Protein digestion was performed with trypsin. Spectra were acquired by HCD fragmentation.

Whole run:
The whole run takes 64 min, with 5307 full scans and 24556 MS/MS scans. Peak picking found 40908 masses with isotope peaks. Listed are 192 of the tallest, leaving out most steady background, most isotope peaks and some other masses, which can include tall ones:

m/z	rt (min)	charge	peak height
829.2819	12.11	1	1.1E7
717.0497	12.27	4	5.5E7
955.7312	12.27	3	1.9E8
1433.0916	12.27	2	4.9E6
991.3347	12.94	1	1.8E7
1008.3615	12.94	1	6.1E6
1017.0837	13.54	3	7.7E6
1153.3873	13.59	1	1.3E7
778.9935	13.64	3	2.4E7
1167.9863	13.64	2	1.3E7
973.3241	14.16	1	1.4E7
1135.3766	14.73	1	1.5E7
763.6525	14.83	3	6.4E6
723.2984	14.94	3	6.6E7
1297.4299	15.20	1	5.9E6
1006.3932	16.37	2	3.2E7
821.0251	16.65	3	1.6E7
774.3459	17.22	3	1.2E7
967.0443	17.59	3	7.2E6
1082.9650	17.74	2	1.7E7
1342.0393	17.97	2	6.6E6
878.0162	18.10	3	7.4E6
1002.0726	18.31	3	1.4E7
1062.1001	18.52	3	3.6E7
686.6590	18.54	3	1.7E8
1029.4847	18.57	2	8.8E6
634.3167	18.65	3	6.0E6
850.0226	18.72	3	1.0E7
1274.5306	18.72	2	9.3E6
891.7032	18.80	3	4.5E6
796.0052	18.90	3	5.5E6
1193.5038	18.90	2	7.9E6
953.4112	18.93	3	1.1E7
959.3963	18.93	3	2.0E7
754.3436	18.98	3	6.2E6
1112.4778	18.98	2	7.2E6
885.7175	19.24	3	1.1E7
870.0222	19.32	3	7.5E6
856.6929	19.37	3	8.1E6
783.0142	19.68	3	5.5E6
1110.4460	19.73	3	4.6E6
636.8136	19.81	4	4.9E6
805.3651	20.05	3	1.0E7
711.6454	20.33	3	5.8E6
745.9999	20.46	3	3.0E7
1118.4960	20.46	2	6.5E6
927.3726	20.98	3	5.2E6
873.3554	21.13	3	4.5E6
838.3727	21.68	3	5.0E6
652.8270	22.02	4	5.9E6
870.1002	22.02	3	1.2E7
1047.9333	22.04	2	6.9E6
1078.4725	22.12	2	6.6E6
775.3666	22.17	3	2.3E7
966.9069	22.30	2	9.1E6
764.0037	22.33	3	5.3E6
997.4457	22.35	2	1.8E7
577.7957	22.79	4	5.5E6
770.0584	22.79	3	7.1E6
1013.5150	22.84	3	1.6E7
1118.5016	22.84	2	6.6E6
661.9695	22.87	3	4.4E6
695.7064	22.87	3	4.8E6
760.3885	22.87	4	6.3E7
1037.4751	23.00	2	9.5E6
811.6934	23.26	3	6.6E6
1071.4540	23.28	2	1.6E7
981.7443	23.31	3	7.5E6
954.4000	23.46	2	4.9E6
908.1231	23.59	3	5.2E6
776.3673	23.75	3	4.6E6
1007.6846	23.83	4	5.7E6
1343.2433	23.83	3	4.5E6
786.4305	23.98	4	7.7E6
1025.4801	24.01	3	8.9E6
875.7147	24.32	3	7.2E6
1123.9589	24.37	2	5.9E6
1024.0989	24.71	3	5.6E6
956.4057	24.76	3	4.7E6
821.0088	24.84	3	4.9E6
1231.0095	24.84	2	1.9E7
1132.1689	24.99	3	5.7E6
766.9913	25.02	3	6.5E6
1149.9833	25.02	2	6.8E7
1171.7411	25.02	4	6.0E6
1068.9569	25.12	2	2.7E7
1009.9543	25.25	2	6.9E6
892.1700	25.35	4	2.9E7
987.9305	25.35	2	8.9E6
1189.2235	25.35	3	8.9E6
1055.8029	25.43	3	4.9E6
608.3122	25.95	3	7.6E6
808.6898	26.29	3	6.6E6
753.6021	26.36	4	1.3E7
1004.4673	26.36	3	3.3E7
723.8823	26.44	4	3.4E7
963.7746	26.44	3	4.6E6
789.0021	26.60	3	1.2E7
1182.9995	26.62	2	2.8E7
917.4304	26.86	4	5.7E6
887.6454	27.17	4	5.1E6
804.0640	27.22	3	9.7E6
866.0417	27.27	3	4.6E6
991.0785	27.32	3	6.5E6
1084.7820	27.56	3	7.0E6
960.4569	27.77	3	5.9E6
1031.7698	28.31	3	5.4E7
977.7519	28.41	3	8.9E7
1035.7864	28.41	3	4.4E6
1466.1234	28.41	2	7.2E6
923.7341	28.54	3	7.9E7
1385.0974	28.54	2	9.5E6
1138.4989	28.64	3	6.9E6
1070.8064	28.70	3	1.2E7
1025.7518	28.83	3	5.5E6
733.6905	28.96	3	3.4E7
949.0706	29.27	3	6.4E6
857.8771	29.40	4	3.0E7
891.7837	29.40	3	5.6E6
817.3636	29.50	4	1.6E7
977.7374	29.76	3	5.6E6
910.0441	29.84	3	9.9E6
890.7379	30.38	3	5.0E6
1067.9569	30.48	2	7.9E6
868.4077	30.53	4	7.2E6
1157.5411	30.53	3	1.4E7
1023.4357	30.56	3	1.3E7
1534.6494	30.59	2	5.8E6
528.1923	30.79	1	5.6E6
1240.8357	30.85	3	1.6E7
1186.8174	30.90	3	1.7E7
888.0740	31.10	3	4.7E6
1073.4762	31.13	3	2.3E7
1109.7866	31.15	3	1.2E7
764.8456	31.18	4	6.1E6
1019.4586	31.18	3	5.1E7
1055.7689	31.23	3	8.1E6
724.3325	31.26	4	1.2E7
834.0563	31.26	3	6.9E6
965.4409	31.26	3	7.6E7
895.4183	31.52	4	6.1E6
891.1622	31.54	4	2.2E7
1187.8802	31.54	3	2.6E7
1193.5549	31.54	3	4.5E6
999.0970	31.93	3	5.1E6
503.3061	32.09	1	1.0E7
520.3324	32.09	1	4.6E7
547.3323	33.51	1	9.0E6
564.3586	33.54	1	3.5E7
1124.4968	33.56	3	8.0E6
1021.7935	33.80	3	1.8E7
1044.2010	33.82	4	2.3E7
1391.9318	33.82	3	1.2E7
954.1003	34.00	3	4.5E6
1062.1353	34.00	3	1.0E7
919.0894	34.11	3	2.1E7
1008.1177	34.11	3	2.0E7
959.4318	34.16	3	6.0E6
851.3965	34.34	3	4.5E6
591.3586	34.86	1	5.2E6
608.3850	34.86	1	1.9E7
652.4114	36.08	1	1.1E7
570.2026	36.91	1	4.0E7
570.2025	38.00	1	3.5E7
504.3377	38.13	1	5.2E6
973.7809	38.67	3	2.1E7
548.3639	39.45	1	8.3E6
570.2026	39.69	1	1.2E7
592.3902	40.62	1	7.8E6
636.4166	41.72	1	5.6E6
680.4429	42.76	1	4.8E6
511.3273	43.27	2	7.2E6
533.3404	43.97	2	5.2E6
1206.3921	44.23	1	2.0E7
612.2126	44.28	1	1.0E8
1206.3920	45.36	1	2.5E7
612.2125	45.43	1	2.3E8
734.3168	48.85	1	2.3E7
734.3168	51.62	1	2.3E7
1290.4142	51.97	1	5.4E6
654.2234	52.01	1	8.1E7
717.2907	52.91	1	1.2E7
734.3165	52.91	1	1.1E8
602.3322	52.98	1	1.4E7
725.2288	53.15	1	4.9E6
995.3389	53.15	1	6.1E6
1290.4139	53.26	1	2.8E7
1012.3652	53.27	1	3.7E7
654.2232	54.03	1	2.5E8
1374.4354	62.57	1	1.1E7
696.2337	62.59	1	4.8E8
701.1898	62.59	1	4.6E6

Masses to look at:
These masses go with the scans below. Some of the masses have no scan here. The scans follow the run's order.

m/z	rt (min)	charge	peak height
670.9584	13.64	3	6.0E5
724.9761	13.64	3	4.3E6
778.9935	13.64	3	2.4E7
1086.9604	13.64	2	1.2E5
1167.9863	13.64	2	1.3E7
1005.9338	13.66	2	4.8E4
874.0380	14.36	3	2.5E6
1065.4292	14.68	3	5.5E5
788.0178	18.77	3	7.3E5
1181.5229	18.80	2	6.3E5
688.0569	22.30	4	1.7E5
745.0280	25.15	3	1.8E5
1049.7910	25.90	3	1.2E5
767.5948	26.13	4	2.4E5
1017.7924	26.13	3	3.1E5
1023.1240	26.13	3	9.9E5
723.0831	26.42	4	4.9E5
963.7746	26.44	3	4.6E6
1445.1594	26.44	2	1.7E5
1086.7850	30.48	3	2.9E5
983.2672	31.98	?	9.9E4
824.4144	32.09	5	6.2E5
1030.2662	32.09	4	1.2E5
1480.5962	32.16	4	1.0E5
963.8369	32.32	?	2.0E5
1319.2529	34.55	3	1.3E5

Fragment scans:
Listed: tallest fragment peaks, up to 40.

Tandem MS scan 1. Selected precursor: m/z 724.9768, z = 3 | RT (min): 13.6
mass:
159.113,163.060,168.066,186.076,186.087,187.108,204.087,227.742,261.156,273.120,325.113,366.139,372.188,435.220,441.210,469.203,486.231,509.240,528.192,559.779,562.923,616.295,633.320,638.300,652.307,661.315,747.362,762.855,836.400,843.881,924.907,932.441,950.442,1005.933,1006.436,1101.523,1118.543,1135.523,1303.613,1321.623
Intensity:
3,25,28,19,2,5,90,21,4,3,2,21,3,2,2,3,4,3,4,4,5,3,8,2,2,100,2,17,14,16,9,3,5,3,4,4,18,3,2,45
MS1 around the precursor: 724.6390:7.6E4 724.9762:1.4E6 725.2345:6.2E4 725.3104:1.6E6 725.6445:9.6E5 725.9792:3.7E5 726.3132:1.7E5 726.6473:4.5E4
Marked peaks:
261.156	y2
435.220	y4
633.320	y6
747.362	y7
932.441	y9
187.108	b2
372.188	b4
486.231	b5
616.295	y6-NH3
469.203	b5-NH3
159.113	a2
168.066	oxonium HexNAc-2H2O
186.076	oxonium HexNAc-H2O
204.087	oxonium HexNAc
366.139	oxonium HexHexNAc
441.210	Y1³⁺
528.192	oxonium Hex2HexNAc
559.779	Y0²⁺
562.923	Y3³⁺
661.315	Y1²⁺
762.855	Y2²⁺
843.881	Y3²⁺
924.907	Y4²⁺
1005.933	Y5²⁺
1118.543	Y0
1321.623	Y1
186.087	internal GQ
273.120	internal SGQ
1006.436	Y5²⁺ iso1
Match: VSGQNPTSSN[Glycan:HexNAc2Hex4]K (fairly confident, 90%)

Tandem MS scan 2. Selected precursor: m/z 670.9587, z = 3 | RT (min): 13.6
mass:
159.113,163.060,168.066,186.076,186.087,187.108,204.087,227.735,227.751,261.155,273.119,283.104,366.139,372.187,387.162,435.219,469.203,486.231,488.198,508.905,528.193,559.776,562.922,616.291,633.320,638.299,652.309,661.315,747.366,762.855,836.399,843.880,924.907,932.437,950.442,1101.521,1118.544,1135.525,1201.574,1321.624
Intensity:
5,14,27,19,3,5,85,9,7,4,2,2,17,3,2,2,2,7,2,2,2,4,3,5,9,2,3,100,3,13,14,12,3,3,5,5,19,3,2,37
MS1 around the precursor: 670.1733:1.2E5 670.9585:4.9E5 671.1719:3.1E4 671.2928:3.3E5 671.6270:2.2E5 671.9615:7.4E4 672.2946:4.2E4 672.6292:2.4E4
Marked peaks:
261.155	y2
435.219	y4
633.320	y6
747.366	y7
932.437	y9
187.108	b2
372.187	b4
486.231	b5
616.291	y6-NH3
469.203	b5-NH3
159.113	a2
168.066	oxonium HexNAc-2H2O
186.076	oxonium HexNAc-H2O
204.087	oxonium HexNAc
366.139	oxonium HexHexNAc
508.905	Y2³⁺
528.193	oxonium Hex2HexNAc
559.776	Y0²⁺
562.922	Y3³⁺
661.315	Y1²⁺
762.855	Y2²⁺
843.880	Y3²⁺
924.907	Y4²⁺
1118.544	Y0
1321.624	Y1
186.087	internal GQ
273.119	internal SGQ
387.162	internal SGQN
Match: VSGQNPTSSN[Glycan:HexNAc2Hex3]K (fairly confident, 90%)

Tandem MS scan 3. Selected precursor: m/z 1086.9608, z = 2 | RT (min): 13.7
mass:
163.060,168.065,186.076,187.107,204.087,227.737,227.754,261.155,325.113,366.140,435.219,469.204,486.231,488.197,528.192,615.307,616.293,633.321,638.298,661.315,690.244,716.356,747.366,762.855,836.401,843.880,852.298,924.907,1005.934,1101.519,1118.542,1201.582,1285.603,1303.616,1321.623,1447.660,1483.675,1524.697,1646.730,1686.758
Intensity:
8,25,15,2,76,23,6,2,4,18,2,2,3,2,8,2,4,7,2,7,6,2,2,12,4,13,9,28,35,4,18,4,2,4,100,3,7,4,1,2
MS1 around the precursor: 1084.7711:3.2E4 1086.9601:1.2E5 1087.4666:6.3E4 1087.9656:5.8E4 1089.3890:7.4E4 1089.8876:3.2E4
Marked peaks:
261.155	y2
435.219	y4
633.321	y6
747.366	y7
187.107	b2
486.231	b5
615.307	y6-H2O
616.293	y6-NH3
469.204	b5-NH3
168.065	oxonium HexNAc-2H2O
186.076	oxonium HexNAc-H2O
204.087	oxonium HexNAc
366.140	oxonium HexHexNAc
528.192	oxonium Hex2HexNAc
661.315	Y1²⁺
762.855	Y2²⁺
843.880	Y3²⁺
924.907	Y4²⁺
1005.934	Y5²⁺
1118.542	Y0
1321.623	Y1
1524.697	Y2
1686.758	Y3
Match: VSGQNPTSSN[Glycan:HexNAc2Hex4]K (fairly confident, 90%)

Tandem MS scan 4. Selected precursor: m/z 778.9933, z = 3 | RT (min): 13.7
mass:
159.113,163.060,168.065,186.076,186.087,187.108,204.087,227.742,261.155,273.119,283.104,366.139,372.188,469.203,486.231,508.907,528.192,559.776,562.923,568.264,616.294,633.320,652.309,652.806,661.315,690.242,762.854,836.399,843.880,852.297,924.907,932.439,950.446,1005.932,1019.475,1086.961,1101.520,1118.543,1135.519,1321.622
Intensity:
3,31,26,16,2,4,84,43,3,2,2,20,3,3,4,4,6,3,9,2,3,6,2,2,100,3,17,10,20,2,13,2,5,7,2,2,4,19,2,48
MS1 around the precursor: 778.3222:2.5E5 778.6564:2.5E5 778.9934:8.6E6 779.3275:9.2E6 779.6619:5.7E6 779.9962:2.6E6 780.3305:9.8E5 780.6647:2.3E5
Marked peaks:
261.155	y2
633.320	y6
932.439	y9
1019.475	y10
187.108	b2
372.188	b4
486.231	b5
616.294	y6-NH3
469.203	b5-NH3
159.113	a2
168.065	oxonium HexNAc-2H2O
186.076	oxonium HexNAc-H2O
204.087	oxonium HexNAc
366.139	oxonium HexHexNAc
508.907	Y2³⁺
528.192	oxonium Hex2HexNAc
559.776	Y0²⁺
562.923	Y3³⁺
661.315	Y1²⁺
762.854	Y2²⁺
843.880	Y3²⁺
924.907	Y4²⁺
1005.932	Y5²⁺
1118.543	Y0
1321.622	Y1
186.087	internal GQ
273.119	internal SGQ
Match: VSGQNPTSSN[Glycan:HexNAc2Hex5]K (fairly confident, 90%)

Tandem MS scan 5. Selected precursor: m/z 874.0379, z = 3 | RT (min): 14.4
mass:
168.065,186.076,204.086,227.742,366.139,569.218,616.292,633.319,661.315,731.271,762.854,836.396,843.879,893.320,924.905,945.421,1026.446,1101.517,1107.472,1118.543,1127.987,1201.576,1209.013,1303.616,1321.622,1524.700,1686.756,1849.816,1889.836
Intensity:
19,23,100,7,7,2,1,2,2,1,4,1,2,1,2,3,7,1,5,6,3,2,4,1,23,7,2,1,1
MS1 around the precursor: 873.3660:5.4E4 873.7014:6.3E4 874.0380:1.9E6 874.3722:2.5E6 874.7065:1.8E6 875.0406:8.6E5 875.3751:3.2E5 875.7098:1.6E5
Marked peaks: no assignments
Match: not identified

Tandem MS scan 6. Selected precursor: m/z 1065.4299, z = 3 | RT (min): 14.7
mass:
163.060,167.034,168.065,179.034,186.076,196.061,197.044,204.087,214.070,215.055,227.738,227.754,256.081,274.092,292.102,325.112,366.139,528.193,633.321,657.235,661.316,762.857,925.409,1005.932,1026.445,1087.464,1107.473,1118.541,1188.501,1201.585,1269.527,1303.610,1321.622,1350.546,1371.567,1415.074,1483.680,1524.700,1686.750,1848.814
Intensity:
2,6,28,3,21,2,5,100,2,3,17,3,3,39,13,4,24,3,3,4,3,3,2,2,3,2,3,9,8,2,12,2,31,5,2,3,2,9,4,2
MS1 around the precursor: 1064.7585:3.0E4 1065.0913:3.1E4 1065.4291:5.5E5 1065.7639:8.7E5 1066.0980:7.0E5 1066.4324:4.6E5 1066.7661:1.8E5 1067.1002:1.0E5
Marked peaks: no assignments
Match: unknown

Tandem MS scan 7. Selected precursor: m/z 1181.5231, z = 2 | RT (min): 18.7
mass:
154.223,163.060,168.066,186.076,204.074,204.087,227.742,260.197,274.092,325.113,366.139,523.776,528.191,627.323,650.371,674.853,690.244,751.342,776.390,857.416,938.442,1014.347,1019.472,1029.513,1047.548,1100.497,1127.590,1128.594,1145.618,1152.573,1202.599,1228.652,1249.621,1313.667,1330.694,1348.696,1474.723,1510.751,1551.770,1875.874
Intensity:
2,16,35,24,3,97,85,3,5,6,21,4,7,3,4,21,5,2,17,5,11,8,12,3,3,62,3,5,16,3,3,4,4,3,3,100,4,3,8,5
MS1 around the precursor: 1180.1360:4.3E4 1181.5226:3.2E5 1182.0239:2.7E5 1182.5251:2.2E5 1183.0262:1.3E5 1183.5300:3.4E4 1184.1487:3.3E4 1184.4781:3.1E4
Marked peaks:
260.197	y2
650.371	y6
523.776	y10²⁺
1029.513	y10-NH3
168.066	oxonium HexNAc-2H2O
186.076	oxonium HexNAc-H2O
204.087	oxonium HexNAc
366.139	oxonium HexHexNAc
528.191	oxonium Hex2HexNAc
674.853	Y1²⁺
776.390	Y2²⁺
857.416	Y3²⁺
938.442	Y4²⁺
1019.472	Y5²⁺
1145.618	Y0
1348.696	Y1
1551.770	Y2
1875.874	Y4
Match: VPGN[Glycan:HexNAc2Hex5]QTSTTLK (fairly confident, 90%)

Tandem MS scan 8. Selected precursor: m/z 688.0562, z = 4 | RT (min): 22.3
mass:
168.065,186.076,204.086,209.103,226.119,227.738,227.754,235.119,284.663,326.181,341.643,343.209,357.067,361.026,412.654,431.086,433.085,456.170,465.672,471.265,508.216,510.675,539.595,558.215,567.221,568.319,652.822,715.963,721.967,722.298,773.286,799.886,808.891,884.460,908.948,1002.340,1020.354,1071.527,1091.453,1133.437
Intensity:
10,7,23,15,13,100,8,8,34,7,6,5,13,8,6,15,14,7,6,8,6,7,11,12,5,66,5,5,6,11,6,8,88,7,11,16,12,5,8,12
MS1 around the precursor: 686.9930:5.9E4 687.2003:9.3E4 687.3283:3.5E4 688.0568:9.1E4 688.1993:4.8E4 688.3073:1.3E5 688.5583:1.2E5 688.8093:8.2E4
Marked peaks:
343.209	y3
471.265	y5
568.319	y6
284.663	y6²⁺
884.460	y9
652.822	y13²⁺
808.891	y16²⁺
539.595	y16³⁺
908.948	y18²⁺
209.103	b2
773.286	b7
1020.354	b9
510.675	b9²⁺
1133.437	b10
567.221	b10²⁺
1091.453	b20²⁺
326.181	y3-NH3
799.886	y16-H2O²⁺
508.216	b5-H2O
1002.340	b9-H2O
558.215	b10-H2O²⁺
226.119	internal PQ
235.119	internal PH
Match: AHTESC[Carbamidomethyl]SC[Carbamidomethyl]SLPQSPHADNTTPGAPAR (fairly confident, 90%)

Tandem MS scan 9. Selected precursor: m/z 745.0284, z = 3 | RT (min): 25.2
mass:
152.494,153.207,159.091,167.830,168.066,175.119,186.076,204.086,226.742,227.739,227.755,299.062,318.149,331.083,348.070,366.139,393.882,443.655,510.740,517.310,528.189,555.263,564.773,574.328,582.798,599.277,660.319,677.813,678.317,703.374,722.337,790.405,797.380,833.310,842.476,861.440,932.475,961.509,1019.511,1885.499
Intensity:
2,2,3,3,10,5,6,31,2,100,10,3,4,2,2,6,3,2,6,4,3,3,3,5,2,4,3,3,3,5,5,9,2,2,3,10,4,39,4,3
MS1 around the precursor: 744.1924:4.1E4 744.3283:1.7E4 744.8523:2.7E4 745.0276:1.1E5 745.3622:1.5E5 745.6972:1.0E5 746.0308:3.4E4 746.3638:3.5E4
Marked peaks:
175.119	y1
517.310	y4
574.328	y5
703.374	y6
790.405	y7
861.440	y8
932.475	y9
1019.511	y10
599.277	b7
678.317	b8-H2O
Match: QGPGTSAPSATTASSAASEGTLQR (fairly confident, 90%)

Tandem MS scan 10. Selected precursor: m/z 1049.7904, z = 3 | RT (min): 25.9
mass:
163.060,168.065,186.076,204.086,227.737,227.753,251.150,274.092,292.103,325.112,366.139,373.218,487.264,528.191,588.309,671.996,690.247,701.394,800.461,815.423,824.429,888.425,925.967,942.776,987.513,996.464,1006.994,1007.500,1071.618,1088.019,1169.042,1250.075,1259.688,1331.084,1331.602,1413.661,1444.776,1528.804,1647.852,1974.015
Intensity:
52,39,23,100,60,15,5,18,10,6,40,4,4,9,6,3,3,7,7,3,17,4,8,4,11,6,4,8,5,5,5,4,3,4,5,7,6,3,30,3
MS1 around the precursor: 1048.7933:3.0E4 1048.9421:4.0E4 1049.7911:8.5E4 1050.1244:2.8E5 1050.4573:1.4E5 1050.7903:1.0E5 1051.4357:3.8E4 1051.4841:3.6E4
Marked peaks:
373.218	y3
487.264	y4
588.309	y5
701.394	y6
800.461	y7
1071.618	y10
1259.688	y12
168.065	oxonium HexNAc-2H2O
186.076	oxonium HexNAc-H2O
204.086	oxonium HexNAc
366.139	oxonium HexHexNAc
528.191	oxonium Hex2HexNAc
824.429	Y1²⁺
925.967	Y2²⁺
1006.994	Y3²⁺
1088.019	Y4²⁺
1169.042	Y5²⁺
1444.776	Y0
1647.852	Y1
1007.500	Y3²⁺ iso1
Match: ANSTGTLVITNPTR carrying about 1703 Da of N-glycan of unsettled composition (fairly confident, 90%)

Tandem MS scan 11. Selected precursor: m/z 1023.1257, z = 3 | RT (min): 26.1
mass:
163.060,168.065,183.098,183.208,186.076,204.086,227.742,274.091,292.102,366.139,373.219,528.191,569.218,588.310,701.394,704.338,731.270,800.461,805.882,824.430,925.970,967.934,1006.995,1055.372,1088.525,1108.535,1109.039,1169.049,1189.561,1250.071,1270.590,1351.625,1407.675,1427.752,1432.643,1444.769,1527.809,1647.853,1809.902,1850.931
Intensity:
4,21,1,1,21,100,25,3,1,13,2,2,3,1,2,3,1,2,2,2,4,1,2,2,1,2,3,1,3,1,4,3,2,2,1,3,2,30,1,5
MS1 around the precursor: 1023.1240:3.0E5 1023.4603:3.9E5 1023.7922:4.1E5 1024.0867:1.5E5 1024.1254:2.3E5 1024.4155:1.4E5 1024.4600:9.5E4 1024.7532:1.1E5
Marked peaks:
373.219	y3
588.310	y5
701.394	y6
800.461	y7
168.065	oxonium HexNAc-2H2O
186.076	oxonium HexNAc-H2O
204.086	oxonium HexNAc
366.139	oxonium HexHexNAc
528.191	oxonium Hex2HexNAc
824.430	Y1²⁺
925.970	Y2²⁺
1006.995	Y3²⁺
1169.049	Y5²⁺
1444.769	Y0
1647.853	Y1
1850.931	Y2
Match: ANSTGTLVITNPTR, glycosylated (about 1623 Da of glycan, composition uncertain) (fairly confident, 90%)

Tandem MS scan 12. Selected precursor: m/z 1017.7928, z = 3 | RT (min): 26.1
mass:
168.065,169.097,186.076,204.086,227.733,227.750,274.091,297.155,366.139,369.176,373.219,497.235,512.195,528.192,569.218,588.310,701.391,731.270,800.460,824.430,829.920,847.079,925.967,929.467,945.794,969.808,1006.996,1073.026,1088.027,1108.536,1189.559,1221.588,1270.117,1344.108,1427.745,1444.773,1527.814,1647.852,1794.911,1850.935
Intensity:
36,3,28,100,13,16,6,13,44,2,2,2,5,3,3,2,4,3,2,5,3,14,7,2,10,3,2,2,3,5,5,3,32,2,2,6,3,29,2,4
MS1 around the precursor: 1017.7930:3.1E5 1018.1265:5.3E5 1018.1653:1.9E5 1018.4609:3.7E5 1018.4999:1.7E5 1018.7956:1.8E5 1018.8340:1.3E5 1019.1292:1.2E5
Marked peaks:
373.219	y3
588.310	y5
701.391	y6
800.460	y7
168.065	oxonium HexNAc-2H2O
186.076	oxonium HexNAc-H2O
204.086	oxonium HexNAc
366.139	oxonium HexHexNAc
512.195	oxonium HexHexNAcFuc
528.192	oxonium Hex2HexNAc
824.430	Y1²⁺
925.967	Y2²⁺
1006.996	Y3²⁺
1088.027	Y4²⁺
1444.773	Y0
1647.852	Y1
1850.935	Y2
Match: ANSTGTLVITNPTR with an N-glycan of about 1607 Da, composition not settled (fairly confident, 90%)

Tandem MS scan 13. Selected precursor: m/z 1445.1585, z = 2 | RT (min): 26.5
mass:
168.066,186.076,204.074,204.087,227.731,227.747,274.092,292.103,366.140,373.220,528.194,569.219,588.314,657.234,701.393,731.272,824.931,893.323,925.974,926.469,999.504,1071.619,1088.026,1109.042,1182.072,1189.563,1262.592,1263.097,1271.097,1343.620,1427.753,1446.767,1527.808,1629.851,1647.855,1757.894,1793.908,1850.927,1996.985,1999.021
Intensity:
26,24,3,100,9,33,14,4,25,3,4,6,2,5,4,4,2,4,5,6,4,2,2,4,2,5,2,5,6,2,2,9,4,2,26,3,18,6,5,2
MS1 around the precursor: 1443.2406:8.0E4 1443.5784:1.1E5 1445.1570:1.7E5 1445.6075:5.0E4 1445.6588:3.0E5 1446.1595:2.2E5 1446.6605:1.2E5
Marked peaks:
373.220	y3
588.314	y5
701.393	y6
1071.619	y10
168.066	oxonium HexNAc-2H2O
186.076	oxonium HexNAc-H2O
204.087	oxonium HexNAc
366.140	oxonium HexHexNAc
528.194	oxonium Hex2HexNAc
925.974	Y2²⁺
1088.026	Y4²⁺
1647.855	Y1
1793.908	Y1+Fuc
1850.927	Y2
1996.985	Y2+Fuc
926.469	Y2²⁺ iso1
Match: ANSTGTLVITNPTR with an N-glycan of about 1445 Da, composition not settled (fairly confident, 90%)

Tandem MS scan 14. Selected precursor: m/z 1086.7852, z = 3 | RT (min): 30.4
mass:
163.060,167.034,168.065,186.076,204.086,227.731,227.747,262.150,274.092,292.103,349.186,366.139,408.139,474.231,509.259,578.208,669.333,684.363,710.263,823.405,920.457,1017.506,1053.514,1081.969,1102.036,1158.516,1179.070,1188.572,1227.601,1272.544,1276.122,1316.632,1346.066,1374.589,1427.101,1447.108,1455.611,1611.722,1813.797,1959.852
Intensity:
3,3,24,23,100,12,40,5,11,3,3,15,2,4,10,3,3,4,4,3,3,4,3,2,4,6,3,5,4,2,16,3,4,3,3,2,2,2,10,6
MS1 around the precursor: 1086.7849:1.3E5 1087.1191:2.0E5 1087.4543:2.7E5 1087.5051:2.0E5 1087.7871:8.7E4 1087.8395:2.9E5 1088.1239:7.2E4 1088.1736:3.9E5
Marked peaks:
262.150	y2
474.231	y4
684.363	y6
168.065	oxonium HexNAc-2H2O
186.076	oxonium HexNAc-H2O
204.086	oxonium HexNAc
366.139	oxonium HexHexNAc
1081.969	Y2+Fuc²⁺
1813.797	Y1
1959.852	Y1+Fuc
Match: FENQTC[Carbamidomethyl]FPLPDSR plus an N-glycan near 1648 Da; its composition is open (fairly confident, 90%)

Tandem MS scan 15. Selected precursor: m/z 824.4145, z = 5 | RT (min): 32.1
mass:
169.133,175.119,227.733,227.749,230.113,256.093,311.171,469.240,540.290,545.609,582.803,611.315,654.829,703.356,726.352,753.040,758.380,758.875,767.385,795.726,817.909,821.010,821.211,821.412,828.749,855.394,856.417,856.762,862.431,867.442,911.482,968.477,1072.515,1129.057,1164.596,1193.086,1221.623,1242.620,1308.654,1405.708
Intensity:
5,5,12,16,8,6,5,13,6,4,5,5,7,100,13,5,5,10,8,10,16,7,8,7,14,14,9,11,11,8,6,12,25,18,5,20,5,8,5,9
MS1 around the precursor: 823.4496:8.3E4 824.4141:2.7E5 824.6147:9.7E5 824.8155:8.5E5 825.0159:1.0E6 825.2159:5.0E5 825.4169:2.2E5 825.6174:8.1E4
Marked peaks:
175.119	y1
540.290	y4
726.352	y6
855.394	y7
968.477	y8
1164.596	y10
582.803	y10²⁺
1221.623	y11
611.315	y11²⁺
1308.654	y12
654.829	y12²⁺
1405.708	y13
703.356	y13²⁺
469.240	y13³⁺
767.385	y14²⁺
817.909	y15²⁺
545.609	y15³⁺
867.442	y16²⁺
911.482	b9
1072.515	b22²⁺
1129.057	b23²⁺
753.040	b23³⁺
1193.086	b24²⁺
795.726	b24³⁺
1242.620	b25²⁺
828.749	b25³⁺
862.431	b26³⁺
758.380	y14-H2O²⁺
758.875	y14-NH3²⁺
256.093	b3-H2O
821.010	parent-NH3⁵⁺
230.113	internal TQ
821.211	parent-NH3⁵⁺ iso1
821.412	parent-NH3⁵⁺ iso2
Match: DTGLGEKPLPADATEQGHPSAAIQVTQPSGPVLEGEHVER (fairly confident, 90%)

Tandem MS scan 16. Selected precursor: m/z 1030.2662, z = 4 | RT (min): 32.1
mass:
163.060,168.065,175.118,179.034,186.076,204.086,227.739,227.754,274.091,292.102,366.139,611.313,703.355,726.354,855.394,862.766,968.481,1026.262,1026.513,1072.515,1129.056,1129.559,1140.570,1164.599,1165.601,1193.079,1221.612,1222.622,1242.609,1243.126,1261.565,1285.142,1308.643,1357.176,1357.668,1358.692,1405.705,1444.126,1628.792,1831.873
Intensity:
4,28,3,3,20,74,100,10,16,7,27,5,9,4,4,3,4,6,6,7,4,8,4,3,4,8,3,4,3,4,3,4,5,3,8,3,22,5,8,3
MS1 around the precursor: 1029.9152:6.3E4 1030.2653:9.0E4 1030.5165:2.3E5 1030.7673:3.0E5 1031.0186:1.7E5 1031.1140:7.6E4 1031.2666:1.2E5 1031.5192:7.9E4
The same neutral mass as scan 15, at another charge and at about the same time. Recurring here: that scan's y7, y8, y10, y11, y11²⁺, y12, y13 and y13²⁺.
Marked peaks:
175.118	y1
726.354	y6
855.394	y7
968.481	y8
1164.599	y10
1221.612	y11
611.313	y11²⁺
1308.643	y12
1405.705	y13
703.355	y13²⁺
1072.515	b22²⁺
1129.056	b23²⁺
1193.079	b24²⁺
1242.609	b25²⁺
1357.176	b27²⁺
1129.559	b23²⁺ iso1
1165.601	y10 iso1
1222.622	y11 iso1
1357.668	b27²⁺ iso1
Match: DTGLGEKPLPADATEQGHPSAAIQVTQPSGPVLEGEHVER (fairly confident, 90%)

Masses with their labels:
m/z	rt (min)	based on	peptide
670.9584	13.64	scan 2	VSGQNPTSSN[Glycan:HexNAc2Hex3]K
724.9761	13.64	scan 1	VSGQNPTSSN[Glycan:HexNAc2Hex4]K
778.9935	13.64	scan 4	VSGQNPTSSN[Glycan:HexNAc2Hex5]K
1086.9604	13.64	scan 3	VSGQNPTSSN[Glycan:HexNAc2Hex4]K
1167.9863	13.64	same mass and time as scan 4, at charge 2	VSGQNPTSSN[Glycan:HexNAc2Hex5]K
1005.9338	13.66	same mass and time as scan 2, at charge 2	VSGQNPTSSN[Glycan:HexNAc2Hex3]K
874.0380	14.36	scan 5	no label
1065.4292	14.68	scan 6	no label
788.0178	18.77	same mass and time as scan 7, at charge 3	VPGN[Glycan:HexNAc2Hex5]QTSTTLK
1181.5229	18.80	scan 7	VPGN[Glycan:HexNAc2Hex5]QTSTTLK
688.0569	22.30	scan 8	AHTESC[Carbamidomethyl]SC[Carbamidomethyl]SLPQSPHADNTTPGAPAR
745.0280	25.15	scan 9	QGPGTSAPSATTASSAASEGTLQR
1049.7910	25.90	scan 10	ANSTGTLVITNPTR plus an N-glycan near 1703 Da; its composition is open
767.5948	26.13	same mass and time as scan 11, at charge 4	ANSTGTLVITNPTR, glycosylated (about 1623 Da of glycan, composition uncertain)
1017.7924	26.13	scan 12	ANSTGTLVITNPTR plus an N-glycan near 1607 Da; its composition is open
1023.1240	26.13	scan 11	ANSTGTLVITNPTR carrying about 1623 Da of N-glycan of unsettled composition
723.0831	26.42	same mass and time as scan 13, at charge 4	ANSTGTLVITNPTR carrying about 1445 Da of N-glycan of unsettled composition
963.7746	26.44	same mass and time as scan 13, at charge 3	ANSTGTLVITNPTR, glycosylated (about 1445 Da of glycan, composition uncertain)
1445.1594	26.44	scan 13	ANSTGTLVITNPTR plus an N-glycan near 1445 Da; its composition is open
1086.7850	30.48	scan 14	FENQTC[Carbamidomethyl]FPLPDSR, glycosylated (about 1648 Da of glycan, composition uncertain)
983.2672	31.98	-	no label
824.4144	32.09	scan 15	DTGLGEKPLPADATEQGHPSAAIQVTQPSGPVLEGEHVER
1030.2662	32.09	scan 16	DTGLGEKPLPADATEQGHPSAAIQVTQPSGPVLEGEHVER
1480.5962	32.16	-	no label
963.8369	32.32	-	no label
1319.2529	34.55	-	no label